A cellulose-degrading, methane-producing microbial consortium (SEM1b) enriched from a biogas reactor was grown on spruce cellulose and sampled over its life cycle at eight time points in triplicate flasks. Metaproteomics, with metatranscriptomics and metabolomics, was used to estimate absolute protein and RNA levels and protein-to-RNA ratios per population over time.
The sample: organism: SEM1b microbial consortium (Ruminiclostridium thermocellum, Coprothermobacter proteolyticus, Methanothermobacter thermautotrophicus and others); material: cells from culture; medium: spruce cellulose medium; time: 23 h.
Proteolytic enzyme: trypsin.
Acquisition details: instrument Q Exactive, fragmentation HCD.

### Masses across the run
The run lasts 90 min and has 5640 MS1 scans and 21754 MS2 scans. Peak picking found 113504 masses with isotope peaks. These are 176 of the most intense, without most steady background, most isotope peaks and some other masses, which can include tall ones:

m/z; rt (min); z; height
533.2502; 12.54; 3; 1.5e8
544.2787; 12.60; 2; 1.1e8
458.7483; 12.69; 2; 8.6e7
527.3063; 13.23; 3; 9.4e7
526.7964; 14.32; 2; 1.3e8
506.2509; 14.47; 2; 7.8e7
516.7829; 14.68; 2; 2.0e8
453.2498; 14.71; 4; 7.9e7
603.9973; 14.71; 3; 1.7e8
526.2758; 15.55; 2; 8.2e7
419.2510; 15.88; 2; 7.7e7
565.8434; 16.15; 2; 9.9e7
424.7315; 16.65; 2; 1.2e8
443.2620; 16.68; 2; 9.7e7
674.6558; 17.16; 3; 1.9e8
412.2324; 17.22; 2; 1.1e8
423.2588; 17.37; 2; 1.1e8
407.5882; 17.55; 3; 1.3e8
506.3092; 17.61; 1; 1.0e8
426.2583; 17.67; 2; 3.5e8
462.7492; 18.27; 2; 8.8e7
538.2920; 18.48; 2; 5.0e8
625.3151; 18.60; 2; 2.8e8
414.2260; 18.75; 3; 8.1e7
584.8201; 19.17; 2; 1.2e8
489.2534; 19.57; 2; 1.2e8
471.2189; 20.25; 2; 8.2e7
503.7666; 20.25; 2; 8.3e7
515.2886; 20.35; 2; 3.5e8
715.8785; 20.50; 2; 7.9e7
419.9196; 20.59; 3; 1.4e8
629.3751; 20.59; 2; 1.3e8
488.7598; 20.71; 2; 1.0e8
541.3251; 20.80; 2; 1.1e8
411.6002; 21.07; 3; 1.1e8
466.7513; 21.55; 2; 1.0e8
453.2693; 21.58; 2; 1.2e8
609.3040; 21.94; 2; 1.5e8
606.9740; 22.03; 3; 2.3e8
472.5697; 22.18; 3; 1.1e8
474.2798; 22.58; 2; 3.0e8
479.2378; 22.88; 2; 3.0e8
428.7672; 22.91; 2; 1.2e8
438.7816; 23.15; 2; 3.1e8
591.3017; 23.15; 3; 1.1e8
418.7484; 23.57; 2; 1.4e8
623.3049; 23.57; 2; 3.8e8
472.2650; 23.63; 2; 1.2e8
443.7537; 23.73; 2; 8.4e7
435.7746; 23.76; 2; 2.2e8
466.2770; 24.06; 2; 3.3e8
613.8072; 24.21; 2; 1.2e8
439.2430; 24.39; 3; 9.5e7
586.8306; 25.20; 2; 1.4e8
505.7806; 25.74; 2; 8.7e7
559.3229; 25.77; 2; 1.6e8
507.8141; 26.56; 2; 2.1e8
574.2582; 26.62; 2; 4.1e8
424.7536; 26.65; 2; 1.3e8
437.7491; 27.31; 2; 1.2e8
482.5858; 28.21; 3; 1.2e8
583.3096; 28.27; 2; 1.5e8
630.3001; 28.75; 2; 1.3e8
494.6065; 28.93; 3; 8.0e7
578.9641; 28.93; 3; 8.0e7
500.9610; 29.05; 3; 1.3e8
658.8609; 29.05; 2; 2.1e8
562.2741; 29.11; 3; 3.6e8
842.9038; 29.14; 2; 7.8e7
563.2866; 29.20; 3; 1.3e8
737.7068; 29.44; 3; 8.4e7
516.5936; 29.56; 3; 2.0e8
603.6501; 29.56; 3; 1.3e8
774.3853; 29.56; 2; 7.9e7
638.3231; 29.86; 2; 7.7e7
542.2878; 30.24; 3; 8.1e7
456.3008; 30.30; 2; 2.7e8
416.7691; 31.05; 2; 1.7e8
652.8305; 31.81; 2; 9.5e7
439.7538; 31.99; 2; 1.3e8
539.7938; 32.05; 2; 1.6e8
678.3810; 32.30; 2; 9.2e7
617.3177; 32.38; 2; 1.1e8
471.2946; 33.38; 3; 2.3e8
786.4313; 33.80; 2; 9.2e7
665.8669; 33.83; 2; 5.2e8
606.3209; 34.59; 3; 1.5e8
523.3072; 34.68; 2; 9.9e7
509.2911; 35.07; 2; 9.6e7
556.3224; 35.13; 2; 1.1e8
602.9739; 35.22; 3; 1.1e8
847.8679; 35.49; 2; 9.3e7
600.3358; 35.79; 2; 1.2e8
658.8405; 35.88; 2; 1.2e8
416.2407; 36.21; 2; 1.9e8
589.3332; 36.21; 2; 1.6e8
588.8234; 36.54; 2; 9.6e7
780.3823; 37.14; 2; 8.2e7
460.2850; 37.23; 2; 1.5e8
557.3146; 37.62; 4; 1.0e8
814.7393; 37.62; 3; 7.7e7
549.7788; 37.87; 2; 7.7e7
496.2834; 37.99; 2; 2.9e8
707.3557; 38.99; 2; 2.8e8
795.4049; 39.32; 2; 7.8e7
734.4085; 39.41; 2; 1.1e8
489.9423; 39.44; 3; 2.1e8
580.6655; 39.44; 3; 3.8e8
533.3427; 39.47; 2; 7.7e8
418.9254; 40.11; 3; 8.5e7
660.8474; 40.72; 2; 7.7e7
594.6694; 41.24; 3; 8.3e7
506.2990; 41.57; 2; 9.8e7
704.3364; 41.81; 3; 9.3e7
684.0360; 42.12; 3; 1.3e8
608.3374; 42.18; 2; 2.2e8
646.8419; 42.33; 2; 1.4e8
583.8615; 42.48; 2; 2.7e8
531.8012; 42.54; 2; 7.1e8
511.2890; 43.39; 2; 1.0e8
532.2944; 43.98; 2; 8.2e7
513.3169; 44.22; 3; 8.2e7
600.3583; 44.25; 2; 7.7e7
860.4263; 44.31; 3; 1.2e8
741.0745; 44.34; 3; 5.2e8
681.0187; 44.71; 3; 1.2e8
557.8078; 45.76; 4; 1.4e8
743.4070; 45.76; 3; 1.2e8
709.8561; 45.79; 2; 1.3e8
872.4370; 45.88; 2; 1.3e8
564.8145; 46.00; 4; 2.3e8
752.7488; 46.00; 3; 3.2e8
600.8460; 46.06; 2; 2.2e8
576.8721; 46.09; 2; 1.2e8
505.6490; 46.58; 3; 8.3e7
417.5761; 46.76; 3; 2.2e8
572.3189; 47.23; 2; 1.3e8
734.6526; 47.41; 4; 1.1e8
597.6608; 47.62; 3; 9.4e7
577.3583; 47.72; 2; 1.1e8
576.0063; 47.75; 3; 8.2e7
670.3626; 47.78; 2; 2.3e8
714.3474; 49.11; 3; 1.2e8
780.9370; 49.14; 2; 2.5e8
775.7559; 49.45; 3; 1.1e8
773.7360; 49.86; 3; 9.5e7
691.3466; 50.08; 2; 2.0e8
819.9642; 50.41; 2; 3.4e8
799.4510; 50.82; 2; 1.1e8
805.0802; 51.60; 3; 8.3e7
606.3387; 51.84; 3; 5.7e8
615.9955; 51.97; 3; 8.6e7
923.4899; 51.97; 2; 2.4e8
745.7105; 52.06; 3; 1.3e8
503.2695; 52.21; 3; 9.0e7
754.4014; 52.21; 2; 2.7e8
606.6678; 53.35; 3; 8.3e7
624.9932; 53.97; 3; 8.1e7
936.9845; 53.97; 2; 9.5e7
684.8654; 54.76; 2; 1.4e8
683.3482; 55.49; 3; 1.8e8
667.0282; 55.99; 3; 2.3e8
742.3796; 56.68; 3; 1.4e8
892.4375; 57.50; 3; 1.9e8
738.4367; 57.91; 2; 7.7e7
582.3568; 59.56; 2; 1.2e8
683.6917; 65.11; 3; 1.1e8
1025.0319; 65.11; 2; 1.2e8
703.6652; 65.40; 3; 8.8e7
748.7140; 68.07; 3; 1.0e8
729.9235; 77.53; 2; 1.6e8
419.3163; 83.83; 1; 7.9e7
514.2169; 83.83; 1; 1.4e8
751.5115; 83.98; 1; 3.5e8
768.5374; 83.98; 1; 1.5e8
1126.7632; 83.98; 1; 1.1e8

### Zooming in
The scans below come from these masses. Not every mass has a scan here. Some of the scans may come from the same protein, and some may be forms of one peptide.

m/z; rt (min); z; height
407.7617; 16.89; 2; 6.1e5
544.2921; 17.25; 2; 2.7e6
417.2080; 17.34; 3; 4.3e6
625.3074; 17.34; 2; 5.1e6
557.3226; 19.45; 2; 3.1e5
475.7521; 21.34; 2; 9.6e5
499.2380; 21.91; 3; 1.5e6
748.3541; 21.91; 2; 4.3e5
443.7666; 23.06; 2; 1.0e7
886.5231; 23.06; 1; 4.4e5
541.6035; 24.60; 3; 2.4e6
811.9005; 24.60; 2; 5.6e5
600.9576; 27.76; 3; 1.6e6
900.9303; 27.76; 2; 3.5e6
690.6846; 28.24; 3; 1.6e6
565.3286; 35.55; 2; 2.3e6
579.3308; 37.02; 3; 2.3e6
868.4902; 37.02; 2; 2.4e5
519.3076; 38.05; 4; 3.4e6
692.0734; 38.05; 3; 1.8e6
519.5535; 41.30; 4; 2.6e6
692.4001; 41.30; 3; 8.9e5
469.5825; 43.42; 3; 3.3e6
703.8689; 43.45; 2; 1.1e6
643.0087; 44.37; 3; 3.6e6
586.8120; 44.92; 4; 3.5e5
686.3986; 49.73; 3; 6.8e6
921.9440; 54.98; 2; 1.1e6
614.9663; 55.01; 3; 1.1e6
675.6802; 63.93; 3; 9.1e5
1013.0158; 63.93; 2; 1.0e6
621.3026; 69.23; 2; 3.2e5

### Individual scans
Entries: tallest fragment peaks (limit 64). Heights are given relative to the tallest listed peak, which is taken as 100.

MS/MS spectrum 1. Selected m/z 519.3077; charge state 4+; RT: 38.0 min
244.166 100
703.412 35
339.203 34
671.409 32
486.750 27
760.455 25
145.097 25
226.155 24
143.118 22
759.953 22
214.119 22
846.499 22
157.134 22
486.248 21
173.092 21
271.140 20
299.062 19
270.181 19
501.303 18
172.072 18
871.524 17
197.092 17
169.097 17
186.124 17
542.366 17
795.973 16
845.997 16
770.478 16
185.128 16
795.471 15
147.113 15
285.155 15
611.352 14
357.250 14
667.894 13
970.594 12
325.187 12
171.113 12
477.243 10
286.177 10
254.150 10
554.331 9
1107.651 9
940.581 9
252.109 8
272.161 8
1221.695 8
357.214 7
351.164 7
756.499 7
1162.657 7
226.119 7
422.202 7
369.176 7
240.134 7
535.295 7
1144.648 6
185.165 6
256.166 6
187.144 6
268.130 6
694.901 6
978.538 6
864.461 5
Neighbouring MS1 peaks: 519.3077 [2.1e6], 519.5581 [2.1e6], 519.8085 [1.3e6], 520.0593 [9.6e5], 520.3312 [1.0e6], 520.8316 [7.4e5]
Candidate peptides:
1. VNGLTALAINHVDTIGKLPK: firm, 99%
Fragment annotation: int(GL-CO) = 143.118 | int(TA-CO) = 145.097 | y1 = 147.113 | int(AL-CO) = 157.134 | int(GL) = 171.113 | int(NG) = 172.072 | int(TA) = 173.092 | int(AL) = 185.128 | a2 = 186.124 | b2-NH3 = 197.092 | b2 = 214.119 | y2-H2O = 226.155 | y2 = 244.166 | int(NH) = 252.109 | int(GLT-H2O) = 254.150 | int(ALA) = 256.166 | b3 = 271.140 | int(GLT) = 272.161 | int(NGL) = 285.155 | int(LTA) = 286.177 | int(TALA) = 357.214 | y3 = 357.250 | y5 = 542.366 | y10(2+) = 554.331 | y11(2+) = 611.352 | y12(2+) = 667.894 | y13-NH3(2+) = 694.901 | y13(2+) = 703.412 | y7 = 756.499 | y14(2+) = 759.953 | y14(2+)+i = 760.455 | y15(2+) = 795.471 | y15(2+)+i = 795.973 | y16(2+) = 845.997 | y16(2+)+i = 846.499 | y8 = 871.524 | y9 = 970.594 | y10 = 1107.651 | y11 = 1221.695

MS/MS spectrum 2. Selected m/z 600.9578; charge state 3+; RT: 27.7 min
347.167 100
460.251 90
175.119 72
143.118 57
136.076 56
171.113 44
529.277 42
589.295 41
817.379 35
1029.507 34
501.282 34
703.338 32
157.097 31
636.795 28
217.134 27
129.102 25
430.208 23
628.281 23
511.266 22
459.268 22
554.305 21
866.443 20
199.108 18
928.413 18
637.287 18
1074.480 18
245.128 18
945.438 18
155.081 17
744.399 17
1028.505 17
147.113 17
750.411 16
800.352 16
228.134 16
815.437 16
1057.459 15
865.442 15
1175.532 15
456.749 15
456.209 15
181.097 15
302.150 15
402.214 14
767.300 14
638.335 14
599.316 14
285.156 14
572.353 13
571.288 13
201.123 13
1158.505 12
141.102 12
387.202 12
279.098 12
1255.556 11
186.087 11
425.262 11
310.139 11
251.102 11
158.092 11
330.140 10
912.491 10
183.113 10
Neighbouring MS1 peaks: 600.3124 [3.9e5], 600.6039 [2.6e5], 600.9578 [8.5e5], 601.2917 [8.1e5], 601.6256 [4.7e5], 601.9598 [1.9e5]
Candidate peptides:
1. VGAGPFPTEQNNEIGDR: firm, 99%
Fragment annotation: a2 = 129.102 | int(IG-CO) = 143.118 | int(GP) = 155.081 | b2 = 157.097 | y1-NH3 = 158.092 | int(IG) = 171.113 | y1 = 175.119 | int(PT-H2O) = 181.097 | int(GAG) = 186.087 | int(PT) = 199.108 | int(PF-CO) = 217.134 | b3 = 228.134 | int(PF) = 245.128 | b4 = 285.156 | int(GPF) = 302.150 | y3-NH3 = 330.140 | y3 = 347.167 | int(PTEQ) = 456.209 | y4 = 460.251 | a6 = 501.282 | b6-H2O = 511.266 | b6 = 529.277 | y5-H2O = 571.288 | y5 = 589.295 | y11-NH3(2+) = 628.281 | y11(2+) = 636.795 | y6 = 703.338 | y7-NH3 = 800.352 | y7 = 817.379 | y8-NH3 = 928.413 | y8 = 945.438 | y9-NH3 = 1057.459 | y9 = 1074.480 | y10-NH3 = 1158.505 | y10 = 1175.532 | y11-NH3 = 1255.556

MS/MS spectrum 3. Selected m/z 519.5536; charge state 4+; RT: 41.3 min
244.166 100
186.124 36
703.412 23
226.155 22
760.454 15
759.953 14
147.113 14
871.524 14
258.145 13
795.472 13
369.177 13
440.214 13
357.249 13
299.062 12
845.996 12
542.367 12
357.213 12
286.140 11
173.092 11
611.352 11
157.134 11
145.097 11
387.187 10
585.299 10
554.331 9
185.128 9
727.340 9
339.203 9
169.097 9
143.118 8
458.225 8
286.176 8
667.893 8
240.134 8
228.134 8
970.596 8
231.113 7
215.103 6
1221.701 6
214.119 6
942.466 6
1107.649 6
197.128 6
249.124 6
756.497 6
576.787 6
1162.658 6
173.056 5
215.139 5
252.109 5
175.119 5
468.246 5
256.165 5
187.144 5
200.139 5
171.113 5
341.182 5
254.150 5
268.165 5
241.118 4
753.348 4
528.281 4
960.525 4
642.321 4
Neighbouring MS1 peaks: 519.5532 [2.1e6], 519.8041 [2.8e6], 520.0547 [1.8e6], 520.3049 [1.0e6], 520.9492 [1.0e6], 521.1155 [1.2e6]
Compared with scan 1, the neutral mass is about 0.98 Da heavier. Shared peaks include scan 1's y10(2+), y11, y11(2+), y12(2+), y13(2+), y14(2+), y15(2+) and y16(2+). Shifted by that mass: scan 1's b2 to 215.103.
Candidate peptides:
1. VN[+0.9840]GLTALAINHVDTIGKLPK: good, 95%
Fragment annotation: int(GL-CO) = 143.118 | int(TA-CO) = 145.097 | y1 = 147.113 | int(AL-CO) = 157.134 | int(GL) = 171.113 | int(N[+0.9840]G) = 173.056 | int(TA) = 173.092 | int(AL) = 185.128 | int(GK) = 186.124 | int(LT-CO) = 187.144 | int(LT-H2O) = 197.128 | int(IN-CO) = 200.139 | b2 = 215.103 | int(LT) = 215.139 | y2-H2O = 226.155 | int(IN) = 228.134 | y2 = 244.166 | int(NH) = 252.109 | int(ALA) = 256.165 | int(LTA-H2O) = 268.165 | int(N[+0.9840]GL) = 286.140 | int(LTA) = 286.176 | int(TALA) = 357.213 | y3 = 357.249 | int(N[+0.9840]GLT) = 387.187 | b5-H2O = 468.246 | y5 = 542.367 | y10(2+) = 554.331 | y11(2+) = 611.352 | y12(2+) = 667.893 | y13(2+) = 703.412 | y7 = 756.497 | y14(2+) = 759.953 | y14(2+)+i = 760.454 | y15(2+) = 795.472 | y16(2+) = 845.996 | y8 = 871.524 | y9 = 970.596 | y10 = 1107.649 | y11 = 1221.701

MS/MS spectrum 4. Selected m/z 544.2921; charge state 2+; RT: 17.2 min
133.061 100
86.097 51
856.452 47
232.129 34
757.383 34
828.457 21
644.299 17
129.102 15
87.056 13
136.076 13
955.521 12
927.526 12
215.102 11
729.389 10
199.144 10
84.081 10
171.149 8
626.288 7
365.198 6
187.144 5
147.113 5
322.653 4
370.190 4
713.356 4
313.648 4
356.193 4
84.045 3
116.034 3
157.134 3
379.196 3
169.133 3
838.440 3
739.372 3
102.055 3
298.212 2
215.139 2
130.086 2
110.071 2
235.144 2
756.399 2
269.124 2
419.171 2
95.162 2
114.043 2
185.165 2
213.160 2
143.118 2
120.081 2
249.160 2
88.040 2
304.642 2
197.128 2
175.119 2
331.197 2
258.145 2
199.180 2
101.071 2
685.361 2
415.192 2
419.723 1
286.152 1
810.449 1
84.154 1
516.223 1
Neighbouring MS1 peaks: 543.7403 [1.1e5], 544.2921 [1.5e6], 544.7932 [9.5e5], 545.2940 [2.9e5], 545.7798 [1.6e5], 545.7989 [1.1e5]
Candidate peptides:
1. EREQTIVVN: firm, 99%
Fragment annotation: immonium E-H2O = 84.045 | immonium L/I = 86.097 | immonium N = 87.056 | immonium Q = 101.071 | a1 = 102.055 | y1-NH3 = 116.034 | y1 = 133.061 | int(VV-CO) = 171.149 | int(IV-CO) = 185.165 | int(TI-CO) = 187.144 | int(TI-H2O) = 197.128 | int(VV) = 199.144 | int(IV) = 213.160 | y2-NH3 = 215.102 | int(TI) = 215.139 | y2 = 232.129 | b2-NH3 = 269.124 | b2 = 286.152 | b5-H2O(2+) = 313.648 | b5(2+) = 322.653 | y3 = 331.197 | b6-H2O(2+) = 370.190 | b6(2+) = 379.196 | b3 = 415.192 | b7-H2O(2+) = 419.723 | b5-H2O = 626.288 | b5 = 644.299 | a6 = 729.389 | b6-H2O = 739.372 | b6 = 757.383 | a7 = 828.457 | b7-H2O = 838.440 | b7 = 856.452 | a8 = 927.526 | b8 = 955.521

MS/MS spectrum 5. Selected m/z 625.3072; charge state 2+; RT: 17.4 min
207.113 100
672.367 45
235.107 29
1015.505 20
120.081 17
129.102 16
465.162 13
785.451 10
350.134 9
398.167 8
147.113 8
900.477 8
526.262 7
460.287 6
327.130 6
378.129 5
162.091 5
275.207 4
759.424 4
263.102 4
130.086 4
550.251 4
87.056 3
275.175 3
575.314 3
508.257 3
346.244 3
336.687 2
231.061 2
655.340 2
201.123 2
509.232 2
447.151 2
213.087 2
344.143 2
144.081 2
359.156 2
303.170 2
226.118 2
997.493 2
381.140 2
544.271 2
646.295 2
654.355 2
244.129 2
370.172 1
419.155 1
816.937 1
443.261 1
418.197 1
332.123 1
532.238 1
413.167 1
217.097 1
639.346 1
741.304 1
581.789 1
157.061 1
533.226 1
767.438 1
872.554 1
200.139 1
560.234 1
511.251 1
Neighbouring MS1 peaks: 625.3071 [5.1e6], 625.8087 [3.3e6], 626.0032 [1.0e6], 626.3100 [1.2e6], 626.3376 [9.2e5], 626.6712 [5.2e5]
Candidate peptides:
1. SFDDLPDNAKK: firm, 99%
Fragment annotation: immonium N = 87.056 | immonium F = 120.081 | y1-H2O = 129.102 | y1-NH3 = 130.086 | y1 = 147.113 | int(AK) = 200.139 | a2 = 207.113 | int(PD) = 213.087 | b2-H2O = 217.097 | int(DD) = 231.061 | b2 = 235.107 | int(FD) = 263.102 | y2 = 275.207 | int(PDN) = 327.130 | b3-H2O = 332.123 | y6(2+) = 336.687 | int(DDL) = 344.143 | y3 = 346.244 | b3 = 350.134 | int(FDD) = 378.129 | int(PDNA) = 398.167 | y4-NH3 = 443.261 | b4-H2O = 447.151 | y4 = 460.287 | b4 = 465.162 | y9(2+) = 508.257 | int(PDNAK) = 526.262 | b5-H2O = 560.234 | y5 = 575.314 | y10(2+) = 581.789 | y6-H2O = 654.355 | y6-NH3 = 655.340 | y6 = 672.367 | y7-H2O = 767.438 | y7 = 785.451 | y8 = 900.477 | y9-H2O = 997.493 | y9 = 1015.505

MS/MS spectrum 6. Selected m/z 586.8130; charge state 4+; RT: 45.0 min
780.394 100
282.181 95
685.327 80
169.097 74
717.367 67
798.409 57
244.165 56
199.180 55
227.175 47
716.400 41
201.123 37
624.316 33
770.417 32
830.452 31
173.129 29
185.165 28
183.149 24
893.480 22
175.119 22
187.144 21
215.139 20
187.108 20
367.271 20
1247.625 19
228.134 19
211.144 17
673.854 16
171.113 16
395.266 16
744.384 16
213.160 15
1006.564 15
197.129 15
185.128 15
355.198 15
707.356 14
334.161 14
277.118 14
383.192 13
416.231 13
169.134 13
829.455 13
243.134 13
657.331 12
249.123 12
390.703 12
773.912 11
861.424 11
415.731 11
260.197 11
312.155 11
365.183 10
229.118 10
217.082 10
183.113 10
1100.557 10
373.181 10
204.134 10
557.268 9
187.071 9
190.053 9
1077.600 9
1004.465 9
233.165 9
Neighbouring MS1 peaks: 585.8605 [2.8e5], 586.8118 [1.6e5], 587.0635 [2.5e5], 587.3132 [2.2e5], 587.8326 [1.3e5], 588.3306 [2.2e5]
Candidate peptides:
1. DTRPSQIISVFENLKQDEPK: firm, 99%
Fragment annotation: y3(2+) = 187.108 | b2 = 217.082 | y2 = 244.165 | b6-H2O(2+) = 334.161 | y3-H2O = 355.198 | b3 = 373.181 | b7-H2O(2+) = 390.703 | b5 = 557.268 | y10(2+) = 624.316 | a6 = 657.331 | y11(2+) = 673.854 | b6 = 685.327 | y12(2+) = 717.367 | y6 = 744.384 | a7 = 770.417 | y13(2+) = 773.912 | b7-H2O = 780.394 | b7 = 798.409 | y14(2+) = 830.452 | b8-H2O = 893.480 | y9 = 1100.557 | y10 = 1247.625

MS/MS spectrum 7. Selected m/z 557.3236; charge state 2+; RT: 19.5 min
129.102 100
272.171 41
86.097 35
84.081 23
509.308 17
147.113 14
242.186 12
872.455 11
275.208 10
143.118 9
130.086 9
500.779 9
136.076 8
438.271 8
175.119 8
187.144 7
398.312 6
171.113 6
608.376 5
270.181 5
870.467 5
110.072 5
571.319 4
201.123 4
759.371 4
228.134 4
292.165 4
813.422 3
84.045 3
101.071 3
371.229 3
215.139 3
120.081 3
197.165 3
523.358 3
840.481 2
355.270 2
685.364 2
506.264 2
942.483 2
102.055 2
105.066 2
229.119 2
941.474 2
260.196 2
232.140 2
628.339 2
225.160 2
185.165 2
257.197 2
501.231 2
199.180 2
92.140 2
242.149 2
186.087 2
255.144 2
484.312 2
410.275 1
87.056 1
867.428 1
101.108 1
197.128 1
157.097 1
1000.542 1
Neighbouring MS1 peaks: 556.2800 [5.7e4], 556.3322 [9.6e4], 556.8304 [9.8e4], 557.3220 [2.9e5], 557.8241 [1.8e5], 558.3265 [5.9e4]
Candidate peptides:
1. IKLC[+47.9847]VAYKK: good, 90%
Fragment annotation: immonium K-NH3 = 84.081 | immonium L/I = 86.097 | immonium K = 101.108 | y1-H2O = 129.102 | y1-NH3 = 130.086 | immonium Y = 136.076 | y1 = 147.113 | b2-NH3 = 225.160 | b2 = 242.186 | y2-H2O = 257.197 | y2 = 275.208 | b3 = 355.270 | y3 = 438.271 | y8(2+) = 500.779 | b4 = 506.264 | y4 = 509.308 | y5 = 608.376 | y6 = 759.371 | y7 = 872.455 | y8 = 1000.542

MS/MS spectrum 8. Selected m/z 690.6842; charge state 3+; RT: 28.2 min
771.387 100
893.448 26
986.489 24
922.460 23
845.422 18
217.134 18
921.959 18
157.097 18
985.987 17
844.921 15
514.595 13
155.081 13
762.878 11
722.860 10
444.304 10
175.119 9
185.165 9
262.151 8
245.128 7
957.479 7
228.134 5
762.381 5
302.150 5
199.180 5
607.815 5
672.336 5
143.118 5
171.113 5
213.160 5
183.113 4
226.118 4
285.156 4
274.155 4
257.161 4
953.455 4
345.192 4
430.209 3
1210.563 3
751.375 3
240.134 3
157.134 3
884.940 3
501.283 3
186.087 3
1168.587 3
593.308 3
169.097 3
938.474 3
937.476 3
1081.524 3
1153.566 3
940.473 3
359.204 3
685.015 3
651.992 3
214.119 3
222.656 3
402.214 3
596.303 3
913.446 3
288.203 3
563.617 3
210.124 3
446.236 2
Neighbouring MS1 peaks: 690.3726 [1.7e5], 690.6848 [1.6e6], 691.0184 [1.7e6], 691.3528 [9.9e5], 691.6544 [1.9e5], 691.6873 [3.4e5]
Compared with scan 2, this peptide measures about 269.18 Da heavier. The peaks in common include scan 2's b2, b3, b4 and y1. Shifted by that mass, divided by the ion's charge: that scan's y11(2+) to 771.387 (y13(2+) here).
Candidate peptides:
1. VGAGPFPTEQNNEIGDRIR: firm, 99%
Fragment annotation: int(IG-CO) = 143.118 | int(GP) = 155.081 | b2 = 157.097 | int(IG) = 171.113 | y1 = 175.119 | int(GAG) = 186.087 | b3-H2O = 210.124 | int(PF-CO) = 217.134 | y3(2+) = 222.656 | int(AGP) = 226.118 | b3 = 228.134 | int(PF) = 245.128 | a4 = 257.161 | b4 = 285.156 | y2 = 288.203 | int(GPF) = 302.150 | y3 = 444.304 | y10(2+) = 607.815 | y11(2+) = 672.336 | prec-NH3(3+) = 685.015 | y12(2+) = 722.860 | y13-H2O(2+) = 762.381 | y13-NH3(2+) = 762.878 | y13(2+) = 771.387 | y14(2+) = 844.921 | y14(2+)+i = 845.422 | y15-NH3(2+) = 884.940 | y15(2+) = 893.448 | y16-NH3(2+) = 913.446 | y16(2+) = 921.959 | y16(2+)+i = 922.460 | y17(2+) = 957.479 | y18(2+) = 985.987 | y18(2+)+i = 986.489

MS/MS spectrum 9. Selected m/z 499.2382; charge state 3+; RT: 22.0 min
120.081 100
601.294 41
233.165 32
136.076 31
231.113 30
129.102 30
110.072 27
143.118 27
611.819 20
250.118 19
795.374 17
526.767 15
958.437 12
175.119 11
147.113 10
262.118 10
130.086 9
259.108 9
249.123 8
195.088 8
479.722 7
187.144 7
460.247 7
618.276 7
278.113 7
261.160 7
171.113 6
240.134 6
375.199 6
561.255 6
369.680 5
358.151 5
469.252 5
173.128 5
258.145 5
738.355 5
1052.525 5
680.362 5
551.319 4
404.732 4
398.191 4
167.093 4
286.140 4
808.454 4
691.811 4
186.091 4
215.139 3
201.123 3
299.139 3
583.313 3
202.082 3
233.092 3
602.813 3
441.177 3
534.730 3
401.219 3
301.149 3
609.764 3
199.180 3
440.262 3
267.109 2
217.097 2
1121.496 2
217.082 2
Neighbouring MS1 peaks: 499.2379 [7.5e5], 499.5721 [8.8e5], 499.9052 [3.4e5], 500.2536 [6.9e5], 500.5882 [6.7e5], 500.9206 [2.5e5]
Candidate peptides:
1. LFNYYGHPEAER: firm, 99%
Fragment annotation: immonium H = 110.072 | immonium F = 120.081 | immonium Y = 136.076 | int(GH-CO) = 167.093 | y1 = 175.119 | int(GH) = 195.088 | a2 = 233.165 | int(NY-CO) = 250.118 | b2 = 261.160 | int(FN) = 262.118 | int(NY) = 278.113 | y5(2+) = 301.149 | int(YGH) = 358.151 | y6(2+) = 369.680 | b3 = 375.199 | y7(2+) = 398.191 | int(NYY) = 441.177 | y8(2+) = 479.722 | b9(2+) = 561.255 | y5 = 601.294 | y10-NH3(2+) = 609.764 | y10(2+) = 618.276 | y11(2+) = 691.811 | y6 = 738.355 | y7 = 795.374 | y8 = 958.437 | b9 = 1121.496

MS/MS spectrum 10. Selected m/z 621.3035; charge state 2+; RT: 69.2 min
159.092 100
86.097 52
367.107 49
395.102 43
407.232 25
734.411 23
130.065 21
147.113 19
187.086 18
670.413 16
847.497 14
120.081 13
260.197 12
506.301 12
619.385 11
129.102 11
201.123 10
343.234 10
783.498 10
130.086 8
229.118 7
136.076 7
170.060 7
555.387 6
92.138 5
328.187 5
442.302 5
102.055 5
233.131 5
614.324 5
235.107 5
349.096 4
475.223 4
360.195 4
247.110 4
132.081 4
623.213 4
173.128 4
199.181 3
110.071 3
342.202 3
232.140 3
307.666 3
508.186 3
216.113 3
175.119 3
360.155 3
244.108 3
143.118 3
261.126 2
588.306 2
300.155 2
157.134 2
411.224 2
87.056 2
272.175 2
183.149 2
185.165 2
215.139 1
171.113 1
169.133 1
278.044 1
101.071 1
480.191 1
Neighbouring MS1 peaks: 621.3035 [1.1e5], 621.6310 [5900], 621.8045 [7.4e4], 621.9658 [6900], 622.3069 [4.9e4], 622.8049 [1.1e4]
Candidate peptides:
1. C[+47.9847]GWLDLVM[+15.9949]IK: fair, 80%
Fragment annotation: immonium L/I = 86.097 | y1-H2O = 129.102 | y1-NH3 = 130.086 | y1 = 147.113 | immonium W = 159.092 | int(LD-CO) = 201.123 | int(GW-CO) = 216.113 | int(LD) = 229.118 | int(M[+15.9949]I-CO) = 233.131 | int(GW) = 244.108 | int(VM[+15.9949]) = 247.110 | y2 = 260.197 | int(M[+15.9949]I) = 261.126 | int(DLV) = 328.187 | int(LDL) = 342.202 | y3-CH4SO = 343.234 | int(LVM[+15.9949]) = 360.195 | a3 = 367.107 | b3 = 395.102 | y3 = 407.232 | y4-CH4SO = 442.302 | int(DLVM[+15.9949]) = 475.223 | a4 = 480.191 | y4 = 506.301 | b4 = 508.186 | y5-CH4SO = 555.387 | y5 = 619.385 | b5 = 623.213 | y6-CH4SO = 670.413 | y6 = 734.411 | y7-CH4SO = 783.498 | y7 = 847.497

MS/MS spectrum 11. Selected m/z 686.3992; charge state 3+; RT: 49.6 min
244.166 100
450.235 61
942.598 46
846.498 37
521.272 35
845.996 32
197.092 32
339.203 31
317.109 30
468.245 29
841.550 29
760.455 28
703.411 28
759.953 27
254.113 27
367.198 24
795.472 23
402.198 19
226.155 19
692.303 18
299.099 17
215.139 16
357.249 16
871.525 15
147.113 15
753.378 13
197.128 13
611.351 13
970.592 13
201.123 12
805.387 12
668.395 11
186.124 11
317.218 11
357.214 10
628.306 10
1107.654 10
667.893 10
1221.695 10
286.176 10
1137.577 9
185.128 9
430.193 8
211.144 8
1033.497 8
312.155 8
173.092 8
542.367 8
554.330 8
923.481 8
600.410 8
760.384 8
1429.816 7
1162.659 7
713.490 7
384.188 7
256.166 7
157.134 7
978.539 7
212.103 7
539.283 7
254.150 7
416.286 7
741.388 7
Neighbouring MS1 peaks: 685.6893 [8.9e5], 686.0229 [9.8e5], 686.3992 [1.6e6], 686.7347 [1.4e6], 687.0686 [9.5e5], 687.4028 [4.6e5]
Compared with scan 1, the neutral mass is about 17.03 Da lighter. Shared peaks include scan 1's y10(2+), y11, y11(2+), y12(2+), y13(2+), y14(2+), y15(2+) and y16(2+). Shifted by that mass: scan 1's b2 to 197.092, b3 to 254.113.
Candidate peptides:
1. VN[-17.0265]GLTALAINHVDTIGKLPK: fair, 70%
Fragment annotation: y1 = 147.113 | int(AL-CO) = 157.134 | int(TA) = 173.092 | int(AL) = 185.128 | int(GK) = 186.124 | b2 = 197.092 | int(LT-H2O) = 197.128 | int(LP) = 211.144 | int(LT) = 215.139 | y2-H2O = 226.155 | y2 = 244.166 | b3 = 254.113 | int(ALA) = 256.166 | int(LTA) = 286.176 | a4 = 339.203 | int(TALA) = 357.214 | y3 = 357.249 | b4 = 367.198 | b5-H2O = 450.235 | b5 = 468.245 | b6-H2O = 521.272 | b6 = 539.283 | y5 = 542.367 | y10(2+) = 554.330 | y11(2+) = 611.351 | y12(2+) = 667.893 | y12(2+)+i = 668.395 | y13(2+) = 703.411 | y14(2+) = 759.953 | y14(2+)+i = 760.455 | y15(2+) = 795.472 | y16(2+) = 845.996 | y16(2+)+i = 846.498 | y8 = 871.525 | y9 = 970.592 | y10 = 1107.654 | y11 = 1221.695

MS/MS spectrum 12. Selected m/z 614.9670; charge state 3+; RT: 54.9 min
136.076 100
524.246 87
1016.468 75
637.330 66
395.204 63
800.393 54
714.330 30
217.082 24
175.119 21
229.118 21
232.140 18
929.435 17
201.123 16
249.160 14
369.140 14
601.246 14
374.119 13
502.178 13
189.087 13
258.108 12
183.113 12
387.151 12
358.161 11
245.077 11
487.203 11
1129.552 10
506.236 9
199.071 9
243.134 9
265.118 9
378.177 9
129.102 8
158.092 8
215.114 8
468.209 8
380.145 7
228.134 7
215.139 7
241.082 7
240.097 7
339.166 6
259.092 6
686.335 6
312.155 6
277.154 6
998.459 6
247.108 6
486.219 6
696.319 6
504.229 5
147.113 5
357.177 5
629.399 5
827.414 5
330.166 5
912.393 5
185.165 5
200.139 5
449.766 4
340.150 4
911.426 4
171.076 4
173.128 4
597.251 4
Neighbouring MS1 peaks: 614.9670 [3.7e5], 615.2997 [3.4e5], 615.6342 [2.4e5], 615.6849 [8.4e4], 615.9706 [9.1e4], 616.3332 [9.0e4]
Candidate peptides:
1. LDEEQVISEYLEYGR: firm, 99%
Fragment annotation: immonium Y = 136.076 | y1-NH3 = 158.092 | y1 = 175.119 | int(SE-CO) = 189.087 | int(SE-H2O) = 199.071 | int(QV-CO) = 200.139 | a2 = 201.123 | y2-NH3 = 215.114 | int(LE-CO) = 215.139 | int(SE) = 217.082 | int(QV) = 228.134 | b2 = 229.118 | y2 = 232.140 | int(EQ-H2O) = 240.097 | int(EE-H2O) = 241.082 | int(LE) = 243.134 | int(DE) = 245.077 | int(YL-CO) = 249.160 | int(EQ) = 258.108 | int(EE) = 259.092 | int(YL) = 277.154 | a3 = 330.166 | int(EQV-H2O) = 339.166 | b3-H2O = 340.150 | int(EQV) = 357.177 | b3 = 358.161 | int(EEQ-H2O) = 369.140 | int(DEE) = 374.119 | y3-NH3 = 378.177 | int(SEY) = 380.145 | int(EEQ) = 387.151 | y3 = 395.204 | int(EEQV) = 486.219 | b4 = 487.203 | int(DEEQ) = 502.178 | y4-H2O = 506.236 | y4 = 524.246 | b5-H2O = 597.251 | y5 = 637.330 | a6 = 686.335 | b6-H2O = 696.319 | b6 = 714.330 | y6 = 800.393 | b7 = 827.414 | y7-H2O = 911.426 | y7 = 929.435 | y8-H2O = 998.459 | y8 = 1016.468 | y9 = 1129.552

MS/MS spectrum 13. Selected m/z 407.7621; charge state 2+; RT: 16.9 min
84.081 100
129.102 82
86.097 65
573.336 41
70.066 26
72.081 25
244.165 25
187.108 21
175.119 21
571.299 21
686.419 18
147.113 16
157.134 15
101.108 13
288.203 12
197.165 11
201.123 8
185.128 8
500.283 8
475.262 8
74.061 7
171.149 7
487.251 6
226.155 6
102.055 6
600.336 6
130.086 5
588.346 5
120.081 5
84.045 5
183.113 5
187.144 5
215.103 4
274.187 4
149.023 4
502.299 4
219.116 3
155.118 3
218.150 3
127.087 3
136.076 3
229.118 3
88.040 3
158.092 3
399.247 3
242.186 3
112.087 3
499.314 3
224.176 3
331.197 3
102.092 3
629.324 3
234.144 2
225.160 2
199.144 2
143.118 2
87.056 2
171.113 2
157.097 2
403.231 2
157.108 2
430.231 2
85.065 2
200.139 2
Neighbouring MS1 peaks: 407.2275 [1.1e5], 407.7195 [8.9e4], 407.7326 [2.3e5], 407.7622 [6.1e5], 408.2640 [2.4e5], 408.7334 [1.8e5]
Candidate peptides:
1. KIAVLDR: fair, 80%
Fragment annotation: immonium V = 72.081 | immonium K-NH3 = 84.081 | immonium L/I = 86.097 | immonium D = 88.040 | a1 = 101.108 | immonium R-NH3 = 112.087 | y1-H2O = 157.108 | y1-NH3 = 158.092 | y1 = 175.119 | b2-H2O = 224.176 | b2-NH3 = 225.160 | b2 = 242.186 | prec-NH3(2+) = 399.247 | y3 = 403.231 | y4 = 502.299 | y5 = 573.336 | y6 = 686.419

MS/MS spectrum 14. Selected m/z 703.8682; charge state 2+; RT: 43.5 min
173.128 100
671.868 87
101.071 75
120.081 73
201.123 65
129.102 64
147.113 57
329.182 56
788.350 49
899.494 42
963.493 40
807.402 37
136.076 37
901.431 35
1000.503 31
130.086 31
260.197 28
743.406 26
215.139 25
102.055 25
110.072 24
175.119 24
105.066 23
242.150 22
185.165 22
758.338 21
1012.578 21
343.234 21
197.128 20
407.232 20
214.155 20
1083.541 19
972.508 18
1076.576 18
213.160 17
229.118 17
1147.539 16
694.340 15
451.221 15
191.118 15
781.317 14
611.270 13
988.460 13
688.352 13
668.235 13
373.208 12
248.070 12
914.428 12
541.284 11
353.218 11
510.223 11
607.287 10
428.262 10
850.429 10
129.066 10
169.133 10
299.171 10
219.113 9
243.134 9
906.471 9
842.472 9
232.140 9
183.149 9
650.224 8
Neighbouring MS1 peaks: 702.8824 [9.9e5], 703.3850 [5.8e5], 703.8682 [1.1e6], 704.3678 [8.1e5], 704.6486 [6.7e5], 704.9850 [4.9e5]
Candidate peptides:
1. RC[+57.0215]GWLDLVM[+15.9949]IK: firm, 99%
Fragment annotation: y1-H2O = 129.102 | y1-NH3 = 130.086 | y1 = 147.113 | y2 = 260.197 | y3-CH4SO = 343.234 | y3 = 407.232 | b7(2+) = 451.221 | prec-CH4SO(2+) = 671.868 | b6 = 788.350 | b7 = 901.431 | a8 = 972.508 | b8 = 1000.503 | b9-CH4SO = 1083.541 | b9 = 1147.539
Probably co-isolated: SIQLGVSIDM[+15.9949]LGR [z=2] - y1 = 175.119 | b2 = 201.123 | y2 = 232.140 | b3 = 329.182 | y5 = 607.287 | y7 = 807.402 | y8 = 906.471 | y9 = 963.493 | y10 = 1076.576

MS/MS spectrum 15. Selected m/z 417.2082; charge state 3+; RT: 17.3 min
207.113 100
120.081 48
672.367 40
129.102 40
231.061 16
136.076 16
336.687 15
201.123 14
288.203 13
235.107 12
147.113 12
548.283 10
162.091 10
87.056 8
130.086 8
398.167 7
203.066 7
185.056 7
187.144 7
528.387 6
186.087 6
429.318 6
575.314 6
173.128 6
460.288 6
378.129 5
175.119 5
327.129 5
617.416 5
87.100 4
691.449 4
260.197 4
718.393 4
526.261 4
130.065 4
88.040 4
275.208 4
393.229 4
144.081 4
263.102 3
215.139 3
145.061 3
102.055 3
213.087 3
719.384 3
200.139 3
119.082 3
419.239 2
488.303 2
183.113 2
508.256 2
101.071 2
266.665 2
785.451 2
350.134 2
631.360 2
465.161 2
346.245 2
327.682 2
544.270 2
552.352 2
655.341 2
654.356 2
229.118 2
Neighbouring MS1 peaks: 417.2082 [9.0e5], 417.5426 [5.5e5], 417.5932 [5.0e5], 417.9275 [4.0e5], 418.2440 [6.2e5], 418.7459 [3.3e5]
The same neutral mass as scan 5, at another charge and at about the same time. Recurring here: that scan's y2, y3, y4, y5, y6, y6(2+), y7 and y9(2+).
Candidate peptides:
1. SFDDLPDNAKK: firm, 99%
Fragment annotation: immonium N = 87.056 | immonium D = 88.040 | immonium F = 120.081 | y1-H2O = 129.102 | y1-NH3 = 130.086 | y1 = 147.113 | int(NA) = 186.087 | int(AK) = 200.139 | int(DL-CO) = 201.123 | int(DD-CO) = 203.066 | a2 = 207.113 | int(PD) = 213.087 | int(DL) = 229.118 | int(DD) = 231.061 | b2 = 235.107 | int(FD) = 263.102 | y2 = 275.208 | int(PDN) = 327.129 | y6-H2O(2+) = 327.682 | y6(2+) = 336.687 | y3 = 346.245 | b3 = 350.134 | int(FDD) = 378.129 | y7(2+) = 393.229 | int(PDNA) = 398.167 | y4 = 460.288 | b4 = 465.161 | y9(2+) = 508.256 | int(PDNAK) = 526.261 | y5 = 575.314 | y6-H2O = 654.356 | y6-NH3 = 655.341 | y6 = 672.367 | y7 = 785.451

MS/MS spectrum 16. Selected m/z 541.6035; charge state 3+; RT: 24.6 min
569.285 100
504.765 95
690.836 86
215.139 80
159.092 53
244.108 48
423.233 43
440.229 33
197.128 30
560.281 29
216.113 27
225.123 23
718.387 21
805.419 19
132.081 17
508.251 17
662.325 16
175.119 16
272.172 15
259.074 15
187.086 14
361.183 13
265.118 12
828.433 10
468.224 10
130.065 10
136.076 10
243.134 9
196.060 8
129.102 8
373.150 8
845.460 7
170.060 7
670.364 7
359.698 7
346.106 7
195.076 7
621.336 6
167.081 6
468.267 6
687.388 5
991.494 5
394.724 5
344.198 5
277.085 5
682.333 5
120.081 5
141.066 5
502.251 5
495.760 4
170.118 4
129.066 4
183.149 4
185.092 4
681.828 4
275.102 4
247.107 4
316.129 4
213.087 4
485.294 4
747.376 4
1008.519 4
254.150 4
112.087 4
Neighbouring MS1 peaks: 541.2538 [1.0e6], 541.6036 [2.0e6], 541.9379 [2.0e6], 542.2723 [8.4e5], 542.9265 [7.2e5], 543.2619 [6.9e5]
Candidate peptides:
1. ELGWEYGTTTGRPR: firm, 99%
Fragment annotation: immonium R-NH3 = 112.087 | immonium Y = 136.076 | immonium W = 159.092 | y1 = 175.119 | a2 = 215.139 | int(GW-CO) = 216.113 | b2-H2O = 225.123 | b2 = 243.134 | int(GW) = 244.108 | y2 = 272.172 | int(WE) = 316.129 | y6(2+) = 344.198 | int(GWE) = 373.150 | y7(2+) = 394.724 | y8(2+) = 423.233 | b4-H2O = 468.224 | y4-NH3 = 468.267 | y4 = 485.294 | y9-H2O(2+) = 495.760 | y9(2+) = 504.765 | y10-H2O(2+) = 560.281 | y10(2+) = 569.285 | y11(2+) = 662.325 | y6-NH3 = 670.364 | y12-H2O(2+) = 681.828 | y12-H2O(2+)+i = 682.333 | y6 = 687.388 | y12(2+) = 690.836 | y13(2+) = 747.376 | y8-NH3 = 828.433 | y8 = 845.460 | y9-NH3 = 991.494 | y9 = 1008.519

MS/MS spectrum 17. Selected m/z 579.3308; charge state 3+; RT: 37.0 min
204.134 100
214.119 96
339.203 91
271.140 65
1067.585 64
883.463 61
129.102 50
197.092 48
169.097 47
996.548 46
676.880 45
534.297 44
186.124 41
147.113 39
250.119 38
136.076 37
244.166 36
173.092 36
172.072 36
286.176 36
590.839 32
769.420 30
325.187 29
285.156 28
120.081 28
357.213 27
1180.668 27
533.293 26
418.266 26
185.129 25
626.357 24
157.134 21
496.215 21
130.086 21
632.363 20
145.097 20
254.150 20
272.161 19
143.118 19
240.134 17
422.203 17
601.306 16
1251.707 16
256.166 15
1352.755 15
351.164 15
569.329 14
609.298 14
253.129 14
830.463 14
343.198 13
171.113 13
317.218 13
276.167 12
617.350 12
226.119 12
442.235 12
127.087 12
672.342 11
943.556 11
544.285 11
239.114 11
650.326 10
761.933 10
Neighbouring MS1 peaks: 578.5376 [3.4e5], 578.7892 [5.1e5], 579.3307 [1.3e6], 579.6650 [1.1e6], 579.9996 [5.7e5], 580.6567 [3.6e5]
Against scan 1, the neutral mass is about 338.23 Da lighter. Recurring here: that scan's b2, b3 and y1. Moved by the same mass: that scan's y5 to 204.134 (y2 here), y7 to 418.266 (y4 here), y8 to 533.293 (y5 here), y9 to 632.363 (y6 here), y10 to 769.420 (y7 here).
Candidate peptides:
1. VNGLTALAINHVDTIGK: firm, 99%
Fragment annotation: y1-H2O = 129.102 | y1-NH3 = 130.086 | int(GL-CO) = 143.118 | int(TA-CO) = 145.097 | y1 = 147.113 | int(AL-CO) = 157.134 | int(GL) = 171.113 | int(NG) = 172.072 | int(TA) = 173.092 | int(AL) = 185.129 | a2 = 186.124 | b2-NH3 = 197.092 | y2 = 204.134 | b2 = 214.119 | b3-H2O = 253.129 | int(GLT-H2O) = 254.150 | int(ALA) = 256.166 | b3 = 271.140 | int(GLT) = 272.161 | int(NGL) = 285.156 | int(LTA) = 286.176 | y3 = 317.218 | int(GLTA) = 343.198 | int(TALA) = 357.213 | y4 = 418.266 | y8(2+) = 442.235 | y5 = 533.293 | y10(2+) = 534.297 | y11(2+) = 590.839 | y12-H2O(2+) = 617.350 | y12(2+) = 626.357 | y6 = 632.363 | y13(2+) = 676.880 | y15(2+) = 761.933 | y7 = 769.420 | y8 = 883.463 | y9 = 996.548 | y10 = 1067.585 | y11 = 1180.668 | y12 = 1251.707 | y13 = 1352.755

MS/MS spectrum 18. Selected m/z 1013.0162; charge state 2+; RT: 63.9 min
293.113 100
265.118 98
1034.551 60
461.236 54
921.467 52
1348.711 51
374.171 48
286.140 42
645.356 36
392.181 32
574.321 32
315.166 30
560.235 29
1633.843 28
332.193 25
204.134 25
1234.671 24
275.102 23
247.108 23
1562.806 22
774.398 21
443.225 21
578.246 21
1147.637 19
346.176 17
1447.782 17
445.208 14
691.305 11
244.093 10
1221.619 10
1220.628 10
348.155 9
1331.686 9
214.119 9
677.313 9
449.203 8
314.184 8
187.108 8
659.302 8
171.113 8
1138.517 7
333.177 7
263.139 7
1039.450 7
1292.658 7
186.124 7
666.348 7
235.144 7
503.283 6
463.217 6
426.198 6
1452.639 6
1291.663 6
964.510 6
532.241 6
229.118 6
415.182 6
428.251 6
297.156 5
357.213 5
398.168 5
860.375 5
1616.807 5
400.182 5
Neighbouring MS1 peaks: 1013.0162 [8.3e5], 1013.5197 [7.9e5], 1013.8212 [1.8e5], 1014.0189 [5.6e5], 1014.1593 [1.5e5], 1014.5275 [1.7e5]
Candidate peptides:
1. EYVADVNSIIFEAIEQGK: firm, 99%
Fragment annotation: int(VA) = 171.113 | y2-H2O = 186.124 | y2-NH3 = 187.108 | y2 = 204.134 | int(VN) = 214.119 | int(YV-CO) = 235.144 | int(YV) = 263.139 | a2 = 265.118 | b2-H2O = 275.102 | int(VAD) = 286.140 | b2 = 293.113 | y3-H2O = 314.184 | y3-NH3 = 315.166 | y3 = 332.193 | int(FEA) = 348.155 | b3-H2O = 374.171 | b3 = 392.181 | int(ADVN) = 400.182 | int(NSII) = 428.251 | y4-H2O = 443.225 | b4-H2O = 445.208 | int(YVAD) = 449.203 | y4 = 461.236 | b4 = 463.217 | int(IIFE) = 503.283 | b5-H2O = 560.235 | y5 = 574.321 | b5 = 578.246 | y6 = 645.356 | b6-H2O = 659.302 | y12-NH3(2+) = 666.348 | b6 = 677.313 | y7 = 774.398 | b8-H2O = 860.375 | y8 = 921.467 | y9 = 1034.551 | y10 = 1147.637 | y11 = 1234.671 | y12-NH3 = 1331.686 | y12 = 1348.711 | y13 = 1447.782 | y14 = 1562.806 | y15-NH3 = 1616.807 | y15 = 1633.843

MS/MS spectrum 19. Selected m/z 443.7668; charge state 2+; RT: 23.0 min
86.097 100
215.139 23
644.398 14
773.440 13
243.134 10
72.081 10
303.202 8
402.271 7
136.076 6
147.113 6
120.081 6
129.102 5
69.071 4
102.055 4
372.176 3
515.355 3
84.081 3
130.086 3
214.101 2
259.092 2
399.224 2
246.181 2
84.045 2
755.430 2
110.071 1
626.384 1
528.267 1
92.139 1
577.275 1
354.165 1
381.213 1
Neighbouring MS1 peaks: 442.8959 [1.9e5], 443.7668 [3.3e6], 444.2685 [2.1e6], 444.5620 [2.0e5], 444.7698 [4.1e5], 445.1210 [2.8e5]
Candidate peptides:
1. IEEIVGVK: firm, 98%
Fragment annotation: immonium V = 72.081 | immonium E-H2O = 84.045 | immonium K-NH3 = 84.081 | immonium L/I = 86.097 | immonium E = 102.055 | y1-H2O = 129.102 | y1-NH3 = 130.086 | y1 = 147.113 | a2 = 215.139 | b2 = 243.134 | y2 = 246.181 | int(EE) = 259.092 | y3 = 303.202 | b3-H2O = 354.165 | b3 = 372.176 | int(EIVG) = 399.224 | y4 = 402.271 | y5 = 515.355 | y6-H2O = 626.384 | y6 = 644.398 | y7-H2O = 755.430 | y7 = 773.440

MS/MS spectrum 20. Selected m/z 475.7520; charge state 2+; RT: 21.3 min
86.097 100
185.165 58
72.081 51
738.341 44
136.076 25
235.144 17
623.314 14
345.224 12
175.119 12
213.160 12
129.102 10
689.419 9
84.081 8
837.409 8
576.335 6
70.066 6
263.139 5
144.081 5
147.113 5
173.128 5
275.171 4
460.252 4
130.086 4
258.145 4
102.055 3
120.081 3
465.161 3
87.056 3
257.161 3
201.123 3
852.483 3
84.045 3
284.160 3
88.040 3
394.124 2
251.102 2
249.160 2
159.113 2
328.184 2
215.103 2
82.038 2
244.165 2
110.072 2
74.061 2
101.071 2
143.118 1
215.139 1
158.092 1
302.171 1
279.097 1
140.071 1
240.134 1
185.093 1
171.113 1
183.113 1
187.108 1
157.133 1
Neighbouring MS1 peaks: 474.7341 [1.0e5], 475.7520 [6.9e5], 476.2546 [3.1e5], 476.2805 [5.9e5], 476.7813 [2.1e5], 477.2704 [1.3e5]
Candidate peptides:
1. LVDYDAVR: firm, 99%
Fragment annotation: immonium V = 72.081 | immonium L/I = 86.097 | immonium D = 88.040 | immonium Y = 136.076 | int(AV-CO) = 143.118 | y1-NH3 = 158.092 | int(AV) = 171.113 | y1 = 175.119 | a2 = 185.165 | int(VD-CO) = 187.108 | b2 = 213.160 | int(VD) = 215.103 | int(DY-CO) = 251.102 | y2-NH3 = 257.161 | int(DY) = 279.097 | b3 = 328.184 | y3 = 345.224 | int(DYD) = 394.124 | y4 = 460.252 | int(DYDA) = 465.161 | y5 = 623.314 | y6 = 738.341 | y7 = 837.409

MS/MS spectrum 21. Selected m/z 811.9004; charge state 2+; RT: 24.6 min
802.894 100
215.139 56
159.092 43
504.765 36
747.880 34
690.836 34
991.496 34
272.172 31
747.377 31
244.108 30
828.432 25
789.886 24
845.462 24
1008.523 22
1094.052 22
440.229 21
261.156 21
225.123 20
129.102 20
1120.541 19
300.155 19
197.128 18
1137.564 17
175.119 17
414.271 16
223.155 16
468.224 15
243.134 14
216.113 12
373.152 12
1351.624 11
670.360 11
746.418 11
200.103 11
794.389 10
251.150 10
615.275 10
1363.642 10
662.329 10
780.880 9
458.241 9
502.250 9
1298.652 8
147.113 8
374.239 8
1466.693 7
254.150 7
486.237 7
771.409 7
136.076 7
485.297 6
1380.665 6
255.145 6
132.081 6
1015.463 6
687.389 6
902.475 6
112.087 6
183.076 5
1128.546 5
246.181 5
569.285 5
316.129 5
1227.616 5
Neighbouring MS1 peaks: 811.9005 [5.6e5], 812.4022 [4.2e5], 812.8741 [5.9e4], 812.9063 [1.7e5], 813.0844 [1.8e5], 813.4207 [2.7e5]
Same neutral mass as scan 16, at another charge and at about the same time. Recurring here: scan 16's y6, y8, y9, y9(2+), y10(2+), y11(2+), y12(2+) and y13(2+).
Candidate peptides:
1. ELGWEYGTTTGRPR: firm, 99%
Fragment annotation: immonium R-NH3 = 112.087 | immonium Y = 136.076 | immonium W = 159.092 | y1 = 175.119 | a2 = 215.139 | int(GW-CO) = 216.113 | b2-H2O = 225.123 | b2 = 243.134 | int(GW) = 244.108 | y2-NH3 = 255.145 | y2 = 272.172 | b3 = 300.155 | int(WE) = 316.129 | int(GWE) = 373.152 | a4 = 458.241 | b4-H2O = 468.224 | y4 = 485.297 | b4 = 486.237 | y9(2+) = 504.765 | y10(2+) = 569.285 | b5 = 615.275 | y11(2+) = 662.329 | y6-NH3 = 670.360 | y6 = 687.389 | y12(2+) = 690.836 | y13(2+) = 747.377 | y13(2+)+i = 747.880 | y7-NH3 = 771.409 | prec-H2O(2+) = 802.894 | y8-NH3 = 828.432 | y8 = 845.462 | y9-NH3 = 991.496 | y9 = 1008.523 | y10-NH3 = 1120.541 | y10 = 1137.564 | b12 = 1351.624 | y12-NH3 = 1363.642 | y12 = 1380.665

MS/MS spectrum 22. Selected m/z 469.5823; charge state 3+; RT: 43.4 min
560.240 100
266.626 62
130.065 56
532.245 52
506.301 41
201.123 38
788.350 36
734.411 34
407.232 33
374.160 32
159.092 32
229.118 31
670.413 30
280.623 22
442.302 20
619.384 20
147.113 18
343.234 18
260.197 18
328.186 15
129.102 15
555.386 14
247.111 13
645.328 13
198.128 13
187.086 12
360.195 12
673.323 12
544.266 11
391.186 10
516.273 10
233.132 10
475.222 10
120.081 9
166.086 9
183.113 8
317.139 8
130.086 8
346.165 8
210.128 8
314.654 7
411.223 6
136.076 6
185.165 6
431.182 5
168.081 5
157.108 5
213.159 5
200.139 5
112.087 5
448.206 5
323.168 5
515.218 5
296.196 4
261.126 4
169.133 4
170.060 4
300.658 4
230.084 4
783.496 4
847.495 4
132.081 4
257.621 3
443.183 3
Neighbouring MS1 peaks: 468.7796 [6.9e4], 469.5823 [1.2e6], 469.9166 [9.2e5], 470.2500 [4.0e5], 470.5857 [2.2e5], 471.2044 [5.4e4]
Same neutral mass as scan 14, in a different charge state and at about the same time. Shared peaks include scan 14's b6, y1, y2 and y3.
Candidate peptides:
1. RC[+57.0215]GWLDLVM[+15.9949]IK: firm, 99%
Fragment annotation: immonium R-NH3 = 112.087 | y1-H2O = 129.102 | y1-NH3 = 130.086 | y1 = 147.113 | immonium W = 159.092 | int(LV-CO) = 185.165 | int(LD-CO) = 201.123 | int(LV) = 213.159 | int(LD) = 229.118 | int(M[+15.9949]I-CO) = 233.132 | int(VM[+15.9949]) = 247.111 | y2 = 260.197 | int(M[+15.9949]I) = 261.126 | b4(2+) = 280.623 | b2 = 317.139 | int(DLV) = 328.186 | y3-CH4SO = 343.234 | a3 = 346.165 | int(LVM[+15.9949]) = 360.195 | b3 = 374.160 | y3 = 407.232 | y4-CH4SO = 442.302 | int(DLVM[+15.9949]) = 475.222 | y4 = 506.301 | a4 = 532.245 | y5-CH4SO = 555.386 | b4 = 560.240 | y5 = 619.384 | a5 = 645.328 | y6-CH4SO = 670.413 | b5 = 673.323 | y6 = 734.411 | y7-CH4SO = 783.496 | b6 = 788.350 | y7 = 847.495

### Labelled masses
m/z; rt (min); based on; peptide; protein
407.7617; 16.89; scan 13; KIAVLDR (uncertain); ydbK, if the peptide is right
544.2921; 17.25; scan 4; EREQTIVVN; purA
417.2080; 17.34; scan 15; SFDDLPDNAKK; purA
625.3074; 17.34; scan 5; SFDDLPDNAKK; purA
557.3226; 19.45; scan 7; IKLC[+47.9847]VAYKK; purA
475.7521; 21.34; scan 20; LVDYDAVR; ydbK
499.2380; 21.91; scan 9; LFNYYGHPEAER; ydbK
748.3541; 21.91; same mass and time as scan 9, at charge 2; LFNYYGHPEAER; ydbK
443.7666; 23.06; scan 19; IEEIVGVK; purA
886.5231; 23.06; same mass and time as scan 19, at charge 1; IEEIVGVK; purA
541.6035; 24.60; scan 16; ELGWEYGTTTGRPR; purA
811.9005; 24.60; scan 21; ELGWEYGTTTGRPR; purA
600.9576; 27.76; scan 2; VGAGPFPTEQNNEIGDR; purA
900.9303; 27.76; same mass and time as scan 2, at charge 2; VGAGPFPTEQNNEIGDR; purA
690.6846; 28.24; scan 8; VGAGPFPTEQNNEIGDRIR; purA
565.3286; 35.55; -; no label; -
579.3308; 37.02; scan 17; VNGLTALAINHVDTIGK; purA
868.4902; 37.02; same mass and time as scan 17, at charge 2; VNGLTALAINHVDTIGK; purA
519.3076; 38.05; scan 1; VNGLTALAINHVDTIGKLPK; purA
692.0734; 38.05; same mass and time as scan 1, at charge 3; VNGLTALAINHVDTIGKLPK; purA
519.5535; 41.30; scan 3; VN[+0.9840]GLTALAINHVDTIGKLPK; purA
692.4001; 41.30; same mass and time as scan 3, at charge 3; VN[+0.9840]GLTALAINHVDTIGKLPK; purA
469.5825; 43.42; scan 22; RC[+57.0215]GWLDLVM[+15.9949]IK; purA
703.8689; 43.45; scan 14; RC[+57.0215]GWLDLVM[+15.9949]IK; purA
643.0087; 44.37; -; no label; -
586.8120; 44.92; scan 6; DTRPSQIISVFENLKQDEPK; Pyruvate:ferredoxin oxidoreductase (A3DK36)
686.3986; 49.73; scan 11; VN[-17.0265]GLTALAINHVDTIGKLPK (uncertain); purA, if the peptide is right
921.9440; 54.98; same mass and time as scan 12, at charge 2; LDEEQVISEYLEYGR; purA
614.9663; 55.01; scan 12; LDEEQVISEYLEYGR; purA
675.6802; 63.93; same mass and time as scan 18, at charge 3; EYVADVNSIIFEAIEQGK; purA
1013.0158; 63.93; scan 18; EYVADVNSIIFEAIEQGK; purA
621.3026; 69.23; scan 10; C[+47.9847]GWLDLVM[+15.9949]IK (uncertain); purA, if the peptide is right

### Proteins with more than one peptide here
- Scans 1, 2, 3, 4, 5, 7, 8, 12, 14, 15, 16, 17, 18, 19, 21 and 22: 12 peptides of Adenylosuccinate synthetase (purA, A3DK09, Acetivibrio thermocellus). These scans cover residues 180-194, 198-215, 272-315, 320-348, 385-395, 400-407 and 416-424 of its 424 residues. Scans 10 and 11 may belong here too.
- Scans 9 and 20: 2 peptides of Pyruvate:ferredoxin oxidoreductase (ydbK, F4LQW3, Tepidanaerobacter acetatoxydans). These scans cover residues 194-201 and 260-271 of its 1174 residues. Scan 13 may belong here too.